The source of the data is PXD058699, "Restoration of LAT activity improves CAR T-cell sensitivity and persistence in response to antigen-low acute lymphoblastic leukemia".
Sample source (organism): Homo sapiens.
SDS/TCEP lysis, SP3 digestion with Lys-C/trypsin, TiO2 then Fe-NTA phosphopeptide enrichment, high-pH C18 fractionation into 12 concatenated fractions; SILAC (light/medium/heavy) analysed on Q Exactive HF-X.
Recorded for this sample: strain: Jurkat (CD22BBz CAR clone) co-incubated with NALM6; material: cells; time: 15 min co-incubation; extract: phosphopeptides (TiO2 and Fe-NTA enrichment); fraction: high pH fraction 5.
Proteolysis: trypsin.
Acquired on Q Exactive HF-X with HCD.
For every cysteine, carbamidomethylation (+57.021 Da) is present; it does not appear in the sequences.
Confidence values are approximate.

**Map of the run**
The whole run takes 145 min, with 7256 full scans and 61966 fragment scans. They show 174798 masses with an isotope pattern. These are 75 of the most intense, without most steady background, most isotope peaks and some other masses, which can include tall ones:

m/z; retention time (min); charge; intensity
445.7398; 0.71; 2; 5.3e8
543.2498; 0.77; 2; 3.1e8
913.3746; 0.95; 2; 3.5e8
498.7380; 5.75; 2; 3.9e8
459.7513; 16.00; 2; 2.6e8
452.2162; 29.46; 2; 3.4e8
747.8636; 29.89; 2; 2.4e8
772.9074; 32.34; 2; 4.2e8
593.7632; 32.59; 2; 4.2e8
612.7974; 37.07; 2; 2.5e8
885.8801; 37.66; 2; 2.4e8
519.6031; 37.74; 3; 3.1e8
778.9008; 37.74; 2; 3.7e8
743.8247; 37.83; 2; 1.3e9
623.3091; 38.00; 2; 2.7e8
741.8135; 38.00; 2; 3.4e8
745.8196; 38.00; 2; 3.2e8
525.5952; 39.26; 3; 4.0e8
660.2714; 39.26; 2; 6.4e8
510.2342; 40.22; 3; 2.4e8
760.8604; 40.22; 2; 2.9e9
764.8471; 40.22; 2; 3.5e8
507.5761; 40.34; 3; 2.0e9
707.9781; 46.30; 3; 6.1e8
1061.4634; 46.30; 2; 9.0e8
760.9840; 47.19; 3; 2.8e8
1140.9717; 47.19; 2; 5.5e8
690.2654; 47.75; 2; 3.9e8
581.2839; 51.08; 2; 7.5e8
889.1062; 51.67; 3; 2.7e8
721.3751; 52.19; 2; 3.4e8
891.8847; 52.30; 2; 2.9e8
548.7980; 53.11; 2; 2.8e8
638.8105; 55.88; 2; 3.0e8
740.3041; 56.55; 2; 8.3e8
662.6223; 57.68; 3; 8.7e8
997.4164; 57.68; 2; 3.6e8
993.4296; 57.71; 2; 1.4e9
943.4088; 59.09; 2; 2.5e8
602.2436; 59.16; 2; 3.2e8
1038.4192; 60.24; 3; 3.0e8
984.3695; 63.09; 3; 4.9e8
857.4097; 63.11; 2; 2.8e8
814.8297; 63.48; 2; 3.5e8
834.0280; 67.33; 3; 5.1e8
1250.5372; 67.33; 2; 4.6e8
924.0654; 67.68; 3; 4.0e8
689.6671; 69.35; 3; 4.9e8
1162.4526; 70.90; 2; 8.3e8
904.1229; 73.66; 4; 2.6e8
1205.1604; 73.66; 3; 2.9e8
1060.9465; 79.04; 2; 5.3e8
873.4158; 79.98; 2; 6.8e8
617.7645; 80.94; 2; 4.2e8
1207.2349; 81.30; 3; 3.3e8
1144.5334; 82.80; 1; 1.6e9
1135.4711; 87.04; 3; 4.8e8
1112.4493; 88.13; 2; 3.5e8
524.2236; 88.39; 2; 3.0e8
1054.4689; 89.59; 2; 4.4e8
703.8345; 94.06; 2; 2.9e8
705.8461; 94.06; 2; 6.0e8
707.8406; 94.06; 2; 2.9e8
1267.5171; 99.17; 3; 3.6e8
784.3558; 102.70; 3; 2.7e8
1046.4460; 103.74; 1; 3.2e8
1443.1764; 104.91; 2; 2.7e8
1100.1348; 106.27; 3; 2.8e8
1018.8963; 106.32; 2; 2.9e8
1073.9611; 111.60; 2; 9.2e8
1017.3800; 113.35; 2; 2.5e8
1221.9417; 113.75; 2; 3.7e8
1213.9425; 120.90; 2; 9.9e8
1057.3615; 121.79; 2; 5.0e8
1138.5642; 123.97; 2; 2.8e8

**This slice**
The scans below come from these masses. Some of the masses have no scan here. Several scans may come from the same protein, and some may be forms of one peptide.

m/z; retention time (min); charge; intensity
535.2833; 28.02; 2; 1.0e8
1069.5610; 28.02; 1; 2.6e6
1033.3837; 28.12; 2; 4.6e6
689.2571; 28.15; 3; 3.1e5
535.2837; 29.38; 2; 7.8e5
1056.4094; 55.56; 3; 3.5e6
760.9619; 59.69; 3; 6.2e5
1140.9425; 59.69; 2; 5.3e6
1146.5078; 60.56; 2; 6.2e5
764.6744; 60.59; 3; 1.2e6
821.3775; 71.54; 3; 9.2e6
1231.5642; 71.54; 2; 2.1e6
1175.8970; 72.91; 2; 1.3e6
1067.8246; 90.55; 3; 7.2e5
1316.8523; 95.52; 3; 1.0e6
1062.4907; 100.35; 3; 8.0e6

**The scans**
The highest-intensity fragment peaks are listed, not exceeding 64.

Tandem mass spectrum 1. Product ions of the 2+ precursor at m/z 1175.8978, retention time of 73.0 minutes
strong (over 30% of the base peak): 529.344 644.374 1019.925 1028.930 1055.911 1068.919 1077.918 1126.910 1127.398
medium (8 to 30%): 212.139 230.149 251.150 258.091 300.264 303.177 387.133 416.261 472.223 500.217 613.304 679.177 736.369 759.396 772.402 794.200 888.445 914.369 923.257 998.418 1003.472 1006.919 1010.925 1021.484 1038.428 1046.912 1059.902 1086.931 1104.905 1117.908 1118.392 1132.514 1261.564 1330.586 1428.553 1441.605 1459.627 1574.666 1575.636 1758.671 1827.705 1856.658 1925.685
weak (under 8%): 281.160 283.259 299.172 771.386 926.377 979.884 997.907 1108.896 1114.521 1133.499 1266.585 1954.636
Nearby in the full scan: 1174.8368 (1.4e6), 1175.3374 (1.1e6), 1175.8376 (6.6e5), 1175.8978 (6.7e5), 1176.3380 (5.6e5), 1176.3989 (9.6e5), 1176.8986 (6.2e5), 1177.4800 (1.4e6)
Assignments:
  303.18 y2 +QR
  416.26 y3 +L
  529.34 y4 +L
  644.37 y5 +D
  759.40 y6 +D
  888.45 y7 +E
  1003.47 y8 +D
  1132.51 y9 +E
  1261.56 y10 +E
  1428.55 y11 +S(+79.97)
  1954.64 y15
  230.15 b2 +KT
  679.18 b5 +S(+79.97)S(+79.97)D
  794.20 b6 +D
  923.26 b7 +E
  1330.59 y11-H3PO4
  1459.63 y12-H3PO4
  1574.67 y13-H3PO4
  1856.66 y15-H3PO4
  212.14 b2-H2O
  299.17 b3-H3PO4
  1126.91 prec-H3PO4 2+
Candidate sequences:
1. KTS(+79.97)S(+79.97)DDES(+79.97)EEDEDDLLQR [very likely]
2. KT(+79.97)SS(+79.97)DDES(+79.97)EEDEDDLLQR [long shot]
Too few site-determining ions to place the modification firmly.
From: U3 small nucleolar RNA-associated protein 18 homolog (UTP18, Q9Y5J1)

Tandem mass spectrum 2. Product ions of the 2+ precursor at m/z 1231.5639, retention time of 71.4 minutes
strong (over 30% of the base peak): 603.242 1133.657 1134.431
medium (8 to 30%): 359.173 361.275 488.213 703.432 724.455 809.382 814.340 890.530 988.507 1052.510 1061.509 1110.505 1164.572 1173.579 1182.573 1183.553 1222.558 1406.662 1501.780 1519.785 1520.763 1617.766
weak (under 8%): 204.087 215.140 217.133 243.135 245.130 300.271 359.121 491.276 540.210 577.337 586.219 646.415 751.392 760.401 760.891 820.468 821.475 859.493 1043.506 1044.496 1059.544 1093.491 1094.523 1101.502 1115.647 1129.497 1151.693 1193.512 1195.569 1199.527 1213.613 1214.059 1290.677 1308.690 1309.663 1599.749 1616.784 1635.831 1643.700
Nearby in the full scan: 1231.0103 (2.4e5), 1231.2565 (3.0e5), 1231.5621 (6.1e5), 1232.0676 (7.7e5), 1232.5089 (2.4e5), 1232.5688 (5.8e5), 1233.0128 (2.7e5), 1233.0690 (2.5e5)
Assignments:
  361.28 y3 +PLK(+4.03)
  646.42 y6 +PST
  703.43 y7 +G
  1094.52 y10 +HSS(+79.97)
  1195.57 y11 +T
  1406.66 y13 +PN
  1617.77 y15 +PN
  809.38 y15 2+
  1110.51 y20 2+
  243.14 b2 +EI
  859.49 y9-H3PO4
  1308.69 y13-H3PO4
  1519.79 y15-H3PO4
  1599.75 y15-H2O
  760.40 y15-H3PO4 2+
  1061.51 y20-H3PO4 2+
  1101.50 y20-H2O 2+
  215.14 a2
  1182.57 prec-H3PO4 2+
  1222.56 prec-H2O 2+
  359.12 internal NED
  359.17 internal PFN
  488.21 internal PFNE
  603.24 internal PFNED
Candidate sequences:
1. EIPFNEDPNPNTHSS(+79.97)GPSTPLK(+4.03) [toss-up]
2. EIPFNEDPNPNTHS(+79.97)SGPSTPLK(+4.03) [toss-up]
Too few site-determining ions to place the modification firmly.
From: C2 domain-containing protein 5 (C2CD5, Q86YS7)

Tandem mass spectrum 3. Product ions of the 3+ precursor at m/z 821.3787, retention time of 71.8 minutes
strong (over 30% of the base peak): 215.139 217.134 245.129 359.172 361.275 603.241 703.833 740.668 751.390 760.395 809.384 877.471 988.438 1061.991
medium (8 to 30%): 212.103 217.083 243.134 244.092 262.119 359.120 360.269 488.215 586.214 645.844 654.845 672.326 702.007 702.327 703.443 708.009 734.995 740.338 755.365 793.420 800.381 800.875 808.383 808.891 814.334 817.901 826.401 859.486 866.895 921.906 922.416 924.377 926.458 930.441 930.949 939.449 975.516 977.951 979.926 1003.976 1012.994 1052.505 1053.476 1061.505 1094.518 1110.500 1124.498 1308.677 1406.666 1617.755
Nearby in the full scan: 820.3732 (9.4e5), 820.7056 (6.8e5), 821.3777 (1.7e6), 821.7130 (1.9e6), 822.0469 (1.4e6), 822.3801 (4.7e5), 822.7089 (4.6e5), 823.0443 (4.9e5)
Assignments:
  361.28 y3 +PLK(+4.03)
  1094.52 y10
  1406.67 y13 +PNT
  703.83 y13 2+
  1617.76 y15 +PN
  809.38 y15 2+
  866.90 y16 2+ +D
  988.44 y18 2+ +NE
  1110.50 y20 2+ +PF
  740.67 y20 3+
  243.13 b2 +EI
  859.49 y9-H3PO4
  939.45 y9-H2O
  1308.68 y13-H3PO4
  654.85 y13-H3PO4 2+
  760.40 y15-H3PO4 2+
  800.38 y15-H2O 2+
  800.88 y15-NH3 2+
  817.90 y16-H3PO4 2+
  922.42 y17-H2O 2+
  979.93 y18-NH3 2+
  1012.99 y19-H3PO4 2+
  1061.51 y20-H3PO4 2+
  215.14 a2
  212.10 internal PN
  217.13 internal PF-CO
  244.09 internal NE
  245.13 internal PF
  262.12 internal FN
  359.12 internal NED
  359.17 internal PFN
  488.22 internal PFNE
  603.24 internal PFNED
Candidate sequences:
1. EIPFNEDPNPNTHSS(+79.97)GPSTPLK(+4.03) [toss-up]
2. EIPFNEDPNPNTHS(+79.97)SGPSTPLK(+4.03) [long shot]
3. EIPFNEDPNPNTHSSGPST(+79.97)PLK(+4.03) [long shot]
4. EIPFNEDPNPNTHSSGPS(+79.97)TPLK(+4.03) [long shot]
Too few site-determining ions to place the modification firmly.
From: C2 domain-containing protein 5 (C2CD5, Q86YS7)

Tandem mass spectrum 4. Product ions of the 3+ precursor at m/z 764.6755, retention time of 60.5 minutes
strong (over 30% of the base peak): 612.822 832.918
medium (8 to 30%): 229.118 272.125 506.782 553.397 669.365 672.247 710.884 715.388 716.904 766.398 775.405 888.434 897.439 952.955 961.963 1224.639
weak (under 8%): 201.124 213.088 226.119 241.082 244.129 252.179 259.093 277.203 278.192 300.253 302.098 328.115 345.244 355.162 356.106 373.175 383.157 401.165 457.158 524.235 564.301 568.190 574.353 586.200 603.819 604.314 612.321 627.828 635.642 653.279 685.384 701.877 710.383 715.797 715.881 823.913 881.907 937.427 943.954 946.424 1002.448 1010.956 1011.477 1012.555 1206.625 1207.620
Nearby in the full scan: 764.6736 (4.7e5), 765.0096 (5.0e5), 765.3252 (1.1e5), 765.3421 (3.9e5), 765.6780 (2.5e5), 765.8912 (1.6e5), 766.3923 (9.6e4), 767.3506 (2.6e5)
Assignments:
  278.19 y2 +PR(+6.02)
  553.40 y4 +IR(+6.02)
  277.20 y4 2+
  1012.56 y8
  506.78 y8 2+
  564.30 y9 2+ +D
  1224.64 y10 +P
  612.82 y10 2+
  669.37 y11 2+ +I
  881.91 y14 2+ +DET(+79.97)
  946.42 y15 2+ +E
  1010.96 y16 2+ +E
  272.13 b3 +GDV
  401.17 b4 +E
  1206.63 y10-H2O
  1207.62 y10-NH3
  603.82 y10-H2O 2+
  604.31 y10-NH3 2+
  710.88 y12-H3PO4 2+
  775.41 y13-H3PO4 2+
  832.92 y14-H3PO4 2+
  897.44 y15-H3PO4 2+
  937.43 y15-H2O 2+
  961.96 y16-H3PO4 2+
  383.16 b4-H2O
  244.13 a3
  373.18 a4
  201.12 internal VE-CO
  213.09 internal PD
  229.12 internal VE
  241.08 internal EE-H2O
  259.09 internal EE
  672.25 internal PDSEQD
Candidate sequences:
1. GDVEEDET(+79.97)IPDSEQDIR(+6.02)PR(+6.02) [near certain]
From: Transportin-1 (TNPO1, Q92973)

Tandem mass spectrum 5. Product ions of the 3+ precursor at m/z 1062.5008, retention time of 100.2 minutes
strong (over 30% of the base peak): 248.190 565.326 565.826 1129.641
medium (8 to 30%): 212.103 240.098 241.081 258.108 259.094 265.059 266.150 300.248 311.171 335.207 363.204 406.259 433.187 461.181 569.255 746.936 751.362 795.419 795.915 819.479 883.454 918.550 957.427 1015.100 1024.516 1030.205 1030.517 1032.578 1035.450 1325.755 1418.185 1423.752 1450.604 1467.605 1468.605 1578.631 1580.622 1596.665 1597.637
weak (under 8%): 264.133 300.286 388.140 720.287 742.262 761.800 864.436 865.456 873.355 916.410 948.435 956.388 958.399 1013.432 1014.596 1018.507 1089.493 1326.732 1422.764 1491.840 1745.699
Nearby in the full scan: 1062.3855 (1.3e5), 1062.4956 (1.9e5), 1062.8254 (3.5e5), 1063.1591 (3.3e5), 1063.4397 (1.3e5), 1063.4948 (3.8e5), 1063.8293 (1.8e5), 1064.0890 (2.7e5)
Assignments:
  248.19 y2 +PK(+4.03)
  819.48 y7
  918.55 y8 +V
  1032.58 y9 +N
  1129.64 y10 +P
  565.33 y10 2+
  1325.76 y12 +PV
  795.42 y14 2+ +PS(+79.97)
  259.09 b2 +EE
  388.14 b3 +E
  873.36 b7
  1467.61 b12
  1596.67 b13 +E
  1014.60 y9-H2O
  1491.84 y14-H3PO4
  241.08 b2-H2O
  742.26 b6-H2O
  956.39 b8-H2O
  1089.49 b9-NH3
  1450.60 b12-NH3
  1578.63 b13-H2O
  212.10 internal PN
  240.10 internal EQ-H2O
  258.11 internal EQ
  265.06 internal PS(+79.97)
  311.17 internal VPN
  461.18 internal PS(+79.97)PV
  569.26 internal PNVEE
  565.83 y10 2+ M+1
  795.92 y14 2+ M+1
  1468.61 b12 M+1
Candidate sequences:
1. EEEQEDLTK(+4.03)DMDEPS(+79.97)PVPNVEEVTLPK(+4.03) [very likely]
From: SWI/SNF complex subunit SMARCC2 (SMARCC2, Q8TAQ2)

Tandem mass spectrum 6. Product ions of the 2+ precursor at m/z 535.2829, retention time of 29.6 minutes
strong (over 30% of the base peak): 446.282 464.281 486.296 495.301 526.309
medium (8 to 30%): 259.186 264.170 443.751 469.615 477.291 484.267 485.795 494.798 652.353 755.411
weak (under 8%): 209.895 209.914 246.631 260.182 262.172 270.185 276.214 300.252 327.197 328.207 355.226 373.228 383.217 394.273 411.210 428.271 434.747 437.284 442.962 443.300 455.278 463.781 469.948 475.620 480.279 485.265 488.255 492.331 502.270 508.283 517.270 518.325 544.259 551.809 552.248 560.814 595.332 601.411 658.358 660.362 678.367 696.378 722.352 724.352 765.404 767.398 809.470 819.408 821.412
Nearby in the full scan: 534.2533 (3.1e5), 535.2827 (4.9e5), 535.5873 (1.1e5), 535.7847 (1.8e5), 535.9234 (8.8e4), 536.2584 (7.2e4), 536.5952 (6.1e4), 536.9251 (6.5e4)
Assignments:
  328.21 y2 +FR(+6.02)
  526.31 y4 +PT
  276.21 b2 +IR(+6.02)
  544.26 b4 +TS(+79.97)
  595.33 y5-H3PO4
  696.38 y6-H3PO4
  259.19 b2-NH3
  446.28 b4-H3PO4
  724.35 b6-H2O
  486.30 prec-H3PO4 2+
Candidate sequences:
1. IR(+6.02)TS(+79.97)PTFR(+6.02) [long shot]
From: Large ribosomal subunit protein uL23 (RPL23A, P62750), if the peptide is right

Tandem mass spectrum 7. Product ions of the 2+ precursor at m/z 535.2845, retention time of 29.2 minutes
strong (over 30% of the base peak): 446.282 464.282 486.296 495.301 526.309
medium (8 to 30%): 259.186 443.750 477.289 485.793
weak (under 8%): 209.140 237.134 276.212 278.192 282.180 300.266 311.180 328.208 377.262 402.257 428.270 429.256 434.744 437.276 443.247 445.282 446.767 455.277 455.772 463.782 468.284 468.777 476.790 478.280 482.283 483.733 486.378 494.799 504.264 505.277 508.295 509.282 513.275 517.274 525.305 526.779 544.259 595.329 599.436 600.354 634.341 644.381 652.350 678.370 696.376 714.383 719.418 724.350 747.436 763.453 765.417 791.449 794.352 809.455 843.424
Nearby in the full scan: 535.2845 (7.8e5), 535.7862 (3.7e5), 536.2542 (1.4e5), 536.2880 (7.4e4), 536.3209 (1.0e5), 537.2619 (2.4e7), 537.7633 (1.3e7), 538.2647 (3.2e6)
Assignments:
  328.21 y2 +FR(+6.02)
  429.26 y3 +T
  526.31 y4 +P
  794.35 y6 +TS(+79.97)
  276.21 b2 +IR(+6.02)
  377.26 b3 +T
  544.26 b4 +S(+79.97)
  311.18 y2-NH3
  508.30 y4-H2O
  509.28 y4-NH3
  595.33 y5-H3PO4
  696.38 y6-H3PO4
  259.19 b2-NH3
  446.28 b4-H3PO4
  644.38 b6-H3PO4
  724.35 b6-H2O
  791.45 b7-H3PO4
  486.30 prec-H3PO4 2+
Candidate sequences:
1. IR(+6.02)TS(+79.97)PTFR(+6.02) [near certain]
From: Large ribosomal subunit protein uL23 (RPL23A, P62750)

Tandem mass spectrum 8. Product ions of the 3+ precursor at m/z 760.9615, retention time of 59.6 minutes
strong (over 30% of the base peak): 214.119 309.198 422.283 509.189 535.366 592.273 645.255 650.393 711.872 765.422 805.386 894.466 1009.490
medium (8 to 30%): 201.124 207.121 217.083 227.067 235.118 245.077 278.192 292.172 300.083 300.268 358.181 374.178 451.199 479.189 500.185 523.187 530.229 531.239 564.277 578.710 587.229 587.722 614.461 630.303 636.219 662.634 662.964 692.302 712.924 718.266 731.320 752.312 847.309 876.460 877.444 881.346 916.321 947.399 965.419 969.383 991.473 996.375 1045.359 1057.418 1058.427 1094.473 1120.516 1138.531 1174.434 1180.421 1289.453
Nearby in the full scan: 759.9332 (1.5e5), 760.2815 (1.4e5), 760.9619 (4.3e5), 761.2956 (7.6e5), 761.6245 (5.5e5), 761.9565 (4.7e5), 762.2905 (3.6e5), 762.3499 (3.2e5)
Assignments:
  309.20 y2 +QR(+6.02)
  422.28 y3 +L
  535.37 y4 +L
  650.39 y5 +D
  765.42 y6 +D
  894.47 y7 +E
  1009.49 y8 +D
  1138.53 y9 +E
  718.27 b6
  847.31 b7 +E
  292.17 y2-NH3
  876.46 y7-H2O
  877.44 y7-NH3
  991.47 y8-H2O
  1120.52 y9-H2O
  916.32 b8-H3PO4
  1045.36 b9-H3PO4
  523.19 b9-H3PO4 2+
  217.08 internal DE-CO
  227.07 internal DE-H2O
  245.08 internal DE
Candidate sequences:
1. K(+4.03)TSS(+79.97)DDES(+79.97)EEDEDDLLQR(+6.02) [toss-up]
2. K(+4.03)TS(+79.97)SDDES(+79.97)EEDEDDLLQR(+6.02) [long shot]
3. K(+4.03)T(+79.97)SSDDES(+79.97)EEDEDDLLQR(+6.02) [long shot]
Too few site-determining ions to place the modification firmly.
From: U3 small nucleolar RNA-associated protein 18 homolog (UTP18, Q9Y5J1)

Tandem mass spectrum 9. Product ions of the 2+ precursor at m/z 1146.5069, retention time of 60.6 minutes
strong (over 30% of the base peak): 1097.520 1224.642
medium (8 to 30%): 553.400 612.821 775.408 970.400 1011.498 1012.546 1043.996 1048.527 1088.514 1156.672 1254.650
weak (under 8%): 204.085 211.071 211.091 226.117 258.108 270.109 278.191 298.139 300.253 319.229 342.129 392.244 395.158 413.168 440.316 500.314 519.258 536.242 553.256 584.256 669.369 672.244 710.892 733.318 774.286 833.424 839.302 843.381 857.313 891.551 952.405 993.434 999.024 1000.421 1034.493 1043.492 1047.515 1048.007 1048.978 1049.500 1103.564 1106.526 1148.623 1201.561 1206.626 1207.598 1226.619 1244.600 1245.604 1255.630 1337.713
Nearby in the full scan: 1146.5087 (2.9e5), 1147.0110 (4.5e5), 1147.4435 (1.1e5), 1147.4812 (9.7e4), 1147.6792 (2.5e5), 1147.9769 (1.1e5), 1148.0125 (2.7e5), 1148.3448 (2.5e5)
Same neutral mass as scan 4, in a different charge state and at about the same time. Recurring here: scan 4's y2, y4, y8, y10, y10 2+ and y11 2+.
Assignments:
  278.19 y2 +PR(+6.02)
  440.32 y3 +R(+6.02)
  553.40 y4 +I
  1012.55 y8
  1224.64 y10 +PD
  612.82 y10 2+
  1337.71 y11 +I
  669.37 y11 2+
  774.29 b7
  1206.63 y10-H2O
  1207.60 y10-NH3
  710.89 y12-H3PO4 2+
  775.41 y13-H3PO4 2+
  1011.50 y17-H3PO4 2+
  857.31 b8-H3PO4
  970.40 b9-H3PO4
  1097.52 prec-H3PO4 2+
  258.11 internal EQ
Candidate sequences:
1. GDVEEDET(+79.97)IPDSEQDIR(+6.02)PR(+6.02) [near certain]
From: Transportin-1 (TNPO1, Q92973)

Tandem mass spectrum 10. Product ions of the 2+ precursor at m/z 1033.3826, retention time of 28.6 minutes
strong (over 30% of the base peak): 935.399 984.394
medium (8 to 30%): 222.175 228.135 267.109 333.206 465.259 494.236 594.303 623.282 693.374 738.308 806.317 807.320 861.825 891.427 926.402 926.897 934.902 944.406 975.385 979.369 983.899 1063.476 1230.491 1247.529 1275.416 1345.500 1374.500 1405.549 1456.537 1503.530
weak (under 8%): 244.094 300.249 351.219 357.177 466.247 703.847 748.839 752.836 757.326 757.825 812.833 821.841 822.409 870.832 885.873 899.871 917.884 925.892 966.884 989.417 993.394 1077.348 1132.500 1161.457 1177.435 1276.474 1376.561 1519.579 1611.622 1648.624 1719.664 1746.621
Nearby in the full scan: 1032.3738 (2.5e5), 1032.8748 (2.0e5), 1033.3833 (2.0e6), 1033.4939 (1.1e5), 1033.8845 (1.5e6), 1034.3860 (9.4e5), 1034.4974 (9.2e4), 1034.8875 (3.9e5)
Assignments:
  222.18 y2 +AK(+4.03)
  351.22 y3 +E
  465.26 y4 +N
  594.30 y5 +E
  693.37 y6 +V
  822.41 y7 +E
  989.42 y8 +S(+79.97)
  1161.46 y10 +GD
  228.14 b2 +VQ
  357.18 b3 +E
  494.24 b4 +H
  623.28 b5 +E
  738.31 b6 +D
  1077.35 b9 +S(+79.97)GD
  333.21 y3-H2O
  891.43 y8-H3PO4
  1063.48 y10-H3PO4
  1230.49 y11-H3PO4
  1345.50 y12-H3PO4
  1611.62 y14-H3PO4
  806.32 y14-H3PO4 2+
  870.83 y15-H3PO4 2+
  807.32 b7-H3PO4
  979.37 b9-H3PO4
  1275.42 b11-H3PO4
  1374.50 b12-H3PO4
  1503.53 b13-H3PO4
  1746.62 b15-H3PO4
  984.39 prec-H3PO4 2+
  244.09 internal EN
  267.11 internal EH
Candidate sequences:
1. VQEHEDS(+79.97)GDS(+79.97)EVENEAK(+4.03) [near certain]
From: U3 small nucleolar RNA-associated protein 18 homolog (UTP18, Q9Y5J1)

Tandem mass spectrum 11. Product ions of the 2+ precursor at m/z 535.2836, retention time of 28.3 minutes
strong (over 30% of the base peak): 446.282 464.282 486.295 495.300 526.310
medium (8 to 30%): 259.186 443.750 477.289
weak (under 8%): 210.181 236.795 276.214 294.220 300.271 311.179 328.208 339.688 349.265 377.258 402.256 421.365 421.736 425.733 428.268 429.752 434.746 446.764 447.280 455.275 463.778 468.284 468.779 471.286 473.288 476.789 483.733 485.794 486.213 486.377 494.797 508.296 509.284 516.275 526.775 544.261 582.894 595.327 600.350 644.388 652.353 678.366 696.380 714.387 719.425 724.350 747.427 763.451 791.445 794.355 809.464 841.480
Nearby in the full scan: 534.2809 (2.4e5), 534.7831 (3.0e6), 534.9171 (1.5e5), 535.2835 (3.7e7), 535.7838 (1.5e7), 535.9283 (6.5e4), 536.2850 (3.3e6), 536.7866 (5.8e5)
The same precursor as scan 7. The peaks in common include that scan's b2, b3, b4, y2, y4 and y6.
Assignments:
  328.21 y2 +FR(+6.02)
  526.31 y4 +PT
  794.36 y6 +TS(+79.97)
  276.21 b2 +IR(+6.02)
  377.26 b3 +T
  544.26 b4 +S(+79.97)
  311.18 y2-NH3
  508.30 y4-H2O
  509.28 y4-NH3
  595.33 y5-H3PO4
  696.38 y6-H3PO4
  429.75 y7-H3PO4 2+
  259.19 b2-NH3
  446.28 b4-H3PO4
  644.39 b6-H3PO4
  724.35 b6-H2O
  791.45 b7-H3PO4
  349.27 a3
  486.30 prec-H3PO4 2+
  526.78 prec-NH3 2+
Candidate sequences:
1. IR(+6.02)TS(+79.97)PTFR(+6.02) [near certain]
From: Large ribosomal subunit protein uL23 (RPL23A, P62750)

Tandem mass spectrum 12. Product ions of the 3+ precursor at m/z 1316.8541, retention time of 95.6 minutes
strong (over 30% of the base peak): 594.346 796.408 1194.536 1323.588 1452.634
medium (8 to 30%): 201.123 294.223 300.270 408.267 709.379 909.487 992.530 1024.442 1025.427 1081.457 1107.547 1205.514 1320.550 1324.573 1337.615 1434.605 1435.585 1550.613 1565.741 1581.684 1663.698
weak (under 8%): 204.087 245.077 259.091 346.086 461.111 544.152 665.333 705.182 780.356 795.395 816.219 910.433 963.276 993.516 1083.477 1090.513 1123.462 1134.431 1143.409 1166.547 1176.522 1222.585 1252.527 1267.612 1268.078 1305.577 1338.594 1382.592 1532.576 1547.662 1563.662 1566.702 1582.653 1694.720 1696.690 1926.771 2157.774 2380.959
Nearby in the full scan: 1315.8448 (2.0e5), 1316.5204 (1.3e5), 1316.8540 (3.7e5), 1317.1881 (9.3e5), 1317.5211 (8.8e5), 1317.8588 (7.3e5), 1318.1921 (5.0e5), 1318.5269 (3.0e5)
Assignments:
  294.22 y2 +LR(+6.02)
  408.27 y3 +N
  594.35 y4 +W
  709.38 y5 +D
  796.41 y6 +S
  909.49 y7 +I
  1090.51 y8 +T(+79.97)
  1205.51 y9 +D
  1320.55 y10 +D
  1435.59 y11 +D
  1550.61 y12 +D
  1663.70 y13 +I
  201.12 b2 +TV
  665.33 b6
  780.36 b7 +D
  1024.44 b9 +ED
  1081.46 b10 +G
  1194.54 b11 +I
  1323.59 b12 +E
  1452.63 b13 +E
  1581.68 b14 +E
  1696.69 b15 +D
  1926.77 b17 +DD
  1143.41 b20 2+ +DDE
  992.53 y8-H3PO4
  1107.55 y9-H3PO4
  1222.59 y10-H3PO4
  1337.62 y11-H3PO4
  1532.58 y12-H2O
  1565.74 y13-H3PO4
  1176.52 b11-H2O
  1305.58 b12-H2O
  1434.61 b13-H2O
  1563.66 b14-H2O
  1134.43 b20-H2O 2+
  2380.96 b21-H2O
  1166.55 a11
  245.08 internal DE
  259.09 internal EE
  346.09 internal DDD
Candidate sequences:
1. TVAQQHDEDGIEEEDDDDDEIDDDDT(+79.97)ISDWNLR(+6.02) [near certain]
From: Transportin-1 (TNPO1, Q92973)

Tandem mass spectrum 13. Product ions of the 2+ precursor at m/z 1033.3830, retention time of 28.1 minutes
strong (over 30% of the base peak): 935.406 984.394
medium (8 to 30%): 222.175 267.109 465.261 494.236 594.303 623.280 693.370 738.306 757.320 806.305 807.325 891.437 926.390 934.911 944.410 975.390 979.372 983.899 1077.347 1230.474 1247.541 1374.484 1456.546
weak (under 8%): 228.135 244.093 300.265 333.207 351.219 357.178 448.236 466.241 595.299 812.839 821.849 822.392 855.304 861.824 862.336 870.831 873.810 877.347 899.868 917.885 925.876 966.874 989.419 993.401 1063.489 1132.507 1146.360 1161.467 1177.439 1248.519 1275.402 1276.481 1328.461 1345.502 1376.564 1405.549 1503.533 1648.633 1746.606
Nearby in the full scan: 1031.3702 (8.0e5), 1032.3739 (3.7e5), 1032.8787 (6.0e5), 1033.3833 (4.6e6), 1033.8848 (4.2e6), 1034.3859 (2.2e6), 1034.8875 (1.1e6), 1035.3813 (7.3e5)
The same precursor as scan 10 and at about the same time. Shared peaks include that scan's b9, y2, y3, y4, y5, y6, y8 and y10.
Assignments:
  222.18 y2 +AK(+4.03)
  351.22 y3 +E
  465.26 y4 +N
  594.30 y5 +E
  693.37 y6 +V
  989.42 y8 +S(+79.97)E
  1161.47 y10 +GD
  1328.46 y11 +S(+79.97)
  855.30 y14 2+ +HED
  228.14 b2 +VQ
  357.18 b3 +E
  494.24 b4 +H
  623.28 b5 +E
  738.31 b6 +D
  1077.35 b9 +S(+79.97)GD
  333.21 y3-H2O
  448.24 y4-NH3
  891.44 y8-H3PO4
  1063.49 y10-H3PO4
  1230.47 y11-H3PO4
  1345.50 y12-H3PO4
  806.31 y14-H3PO4 2+
  870.83 y15-H3PO4 2+
  807.33 b7-H3PO4
  979.37 b9-H3PO4
  1374.48 b12-H3PO4
  1503.53 b13-H3PO4
  1746.61 b15-H3PO4
  873.81 b15-H3PO4 2+
  466.24 a4
  984.39 prec-H3PO4 2+
  244.09 internal EN
  267.11 internal EH
Candidate sequences:
1. VQEHEDS(+79.97)GDS(+79.97)EVENEAK(+4.03) [near certain]
From: U3 small nucleolar RNA-associated protein 18 homolog (UTP18, Q9Y5J1)

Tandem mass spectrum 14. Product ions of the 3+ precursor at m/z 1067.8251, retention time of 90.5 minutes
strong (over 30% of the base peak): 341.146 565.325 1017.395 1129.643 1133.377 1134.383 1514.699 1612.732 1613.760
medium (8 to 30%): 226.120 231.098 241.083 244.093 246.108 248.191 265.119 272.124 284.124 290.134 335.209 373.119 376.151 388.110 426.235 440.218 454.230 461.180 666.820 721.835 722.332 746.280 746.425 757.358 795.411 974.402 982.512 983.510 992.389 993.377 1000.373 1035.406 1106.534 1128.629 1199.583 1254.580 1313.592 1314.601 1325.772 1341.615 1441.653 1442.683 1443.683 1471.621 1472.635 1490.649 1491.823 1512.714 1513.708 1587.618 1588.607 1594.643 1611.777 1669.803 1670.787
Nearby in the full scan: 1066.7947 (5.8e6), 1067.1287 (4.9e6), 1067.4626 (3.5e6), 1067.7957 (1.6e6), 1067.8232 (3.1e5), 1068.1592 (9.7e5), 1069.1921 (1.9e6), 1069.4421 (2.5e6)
Relative to scan 5, this peptide measures about 15.97 Da heavier. Recurring here: that scan's y2, y10, y10 2+, y12 and y14 2+.
Assignments:
  248.19 y2 +PK(+4.03)
  1129.64 y10
  565.33 y10 2+
  1325.77 y12 +PV
  795.41 y14 2+ +PS(+79.97)
  974.40 b8
  746.43 y14-H3PO4 2+
  241.08 b2-H2O
  1594.64 b13-H2O
  231.10 a2
  440.22 internal PNVE
  461.18 internal PS(+79.97)PV
Candidate sequences:
1. EEEQEDLTK(+4.03)DM(+15.99)DEPS(+79.97)PVPNVEEVTLPK(+4.03) [toss-up]
From: SWI/SNF complex subunit SMARCC2 (SMARCC2, Q8TAQ2), if the peptide is right

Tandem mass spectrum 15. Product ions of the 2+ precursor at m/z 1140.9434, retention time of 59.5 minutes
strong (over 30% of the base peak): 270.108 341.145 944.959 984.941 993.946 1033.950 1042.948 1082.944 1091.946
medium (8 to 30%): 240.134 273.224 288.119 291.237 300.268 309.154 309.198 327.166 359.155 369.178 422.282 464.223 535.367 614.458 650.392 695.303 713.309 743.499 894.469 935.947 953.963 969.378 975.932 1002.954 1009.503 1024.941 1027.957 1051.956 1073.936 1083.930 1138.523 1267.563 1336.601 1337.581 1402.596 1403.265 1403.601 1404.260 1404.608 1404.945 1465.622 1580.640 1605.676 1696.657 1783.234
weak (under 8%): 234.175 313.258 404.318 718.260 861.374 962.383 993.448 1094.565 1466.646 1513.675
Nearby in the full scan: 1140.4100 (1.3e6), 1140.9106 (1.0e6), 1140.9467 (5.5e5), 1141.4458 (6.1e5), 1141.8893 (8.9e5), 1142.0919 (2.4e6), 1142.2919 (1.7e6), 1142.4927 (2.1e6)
Assignments:
  309.20 y2 +QR(+6.02)
  422.28 y3 +L
  535.37 y4 +L
  650.39 y5 +D
  894.47 y7 +ED
  1009.50 y8 +D
  1138.52 y9 +E
  1267.56 y10 +E
  234.18 b2 +K(+4.03)T
  718.26 b6
  1336.60 y11-H3PO4
  1465.62 y12-H3PO4
  1091.95 prec-H3PO4 2+
Candidate sequences:
1. K(+4.03)TSS(+79.97)DDES(+79.97)EEDEDDLLQR(+6.02) [toss-up]
2. K(+4.03)TS(+79.97)SDDES(+79.97)EEDEDDLLQR(+6.02) [toss-up]
Too few site-determining ions to place the modification firmly.
From: U3 small nucleolar RNA-associated protein 18 homolog (UTP18, Q9Y5J1)

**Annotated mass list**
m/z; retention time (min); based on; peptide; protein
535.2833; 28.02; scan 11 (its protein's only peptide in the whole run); IR(+6.02)TS(+79.97)PTFR(+6.02); RPL23A (rests on one peptide)
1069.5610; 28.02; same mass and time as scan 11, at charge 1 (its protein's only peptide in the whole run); IR(+6.02)TS(+79.97)PTFR(+6.02); RPL23A (rests on one peptide)
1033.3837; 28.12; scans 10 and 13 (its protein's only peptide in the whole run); VQEHEDS(+79.97)GDS(+79.97)EVENEAK(+4.03); UTP18 (rests on one peptide)
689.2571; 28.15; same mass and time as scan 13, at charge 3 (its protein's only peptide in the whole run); VQEHEDS(+79.97)GDS(+79.97)EVENEAK(+4.03); UTP18 (rests on one peptide)
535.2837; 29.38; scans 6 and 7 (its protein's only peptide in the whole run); IR(+6.02)TS(+79.97)PTFR(+6.02); RPL23A (rests on one peptide)
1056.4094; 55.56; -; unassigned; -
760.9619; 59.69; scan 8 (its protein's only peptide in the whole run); K(+4.03)TSS(+79.97)DDES(+79.97)EEDEDDLLQR(+6.02) (site uncertain); UTP18 (rests on one peptide)
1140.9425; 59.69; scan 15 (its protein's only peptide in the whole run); K(+4.03)TSS(+79.97)DDES(+79.97)EEDEDDLLQR(+6.02) (site uncertain); UTP18 (rests on one peptide)
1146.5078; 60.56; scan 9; GDVEEDET(+79.97)IPDSEQDIR(+6.02)PR(+6.02); TNPO1
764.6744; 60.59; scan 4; GDVEEDET(+79.97)IPDSEQDIR(+6.02)PR(+6.02); TNPO1
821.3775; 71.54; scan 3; EIPFNEDPNPNTHSS(+79.97)GPSTPLK(+4.03) (site uncertain); C2CD5
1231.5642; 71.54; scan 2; EIPFNEDPNPNTHSS(+79.97)GPSTPLK(+4.03) (site uncertain); C2CD5
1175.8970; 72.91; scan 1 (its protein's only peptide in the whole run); KTS(+79.97)S(+79.97)DDES(+79.97)EEDEDDLLQR (site uncertain); UTP18 (rests on one peptide)
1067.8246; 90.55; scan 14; EEEQEDLTK(+4.03)DM(+15.99)DEPS(+79.97)PVPNVEEVTLPK(+4.03) (uncertain); SMARCC2, if the peptide is right
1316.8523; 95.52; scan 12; TVAQQHDEDGIEEEDDDDDEIDDDDT(+79.97)ISDWNLR(+6.02); TNPO1
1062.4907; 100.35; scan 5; EEEQEDLTK(+4.03)DMDEPS(+79.97)PVPNVEEVTLPK(+4.03); SMARCC2

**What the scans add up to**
- Scans 1, 8, 10, 13 and 15: 2 peptides of U3 small nucleolar RNA-associated protein 18 homolog (UTP18, Q9Y5J1). These scans cover residues 115-131 and 203-220 of its 556 residues.
- Scans 4, 9 and 12: 2 peptides of Transportin-1 (TNPO1, Q92973). These scans cover residues 328-346 and 352-384 of its 898 residues.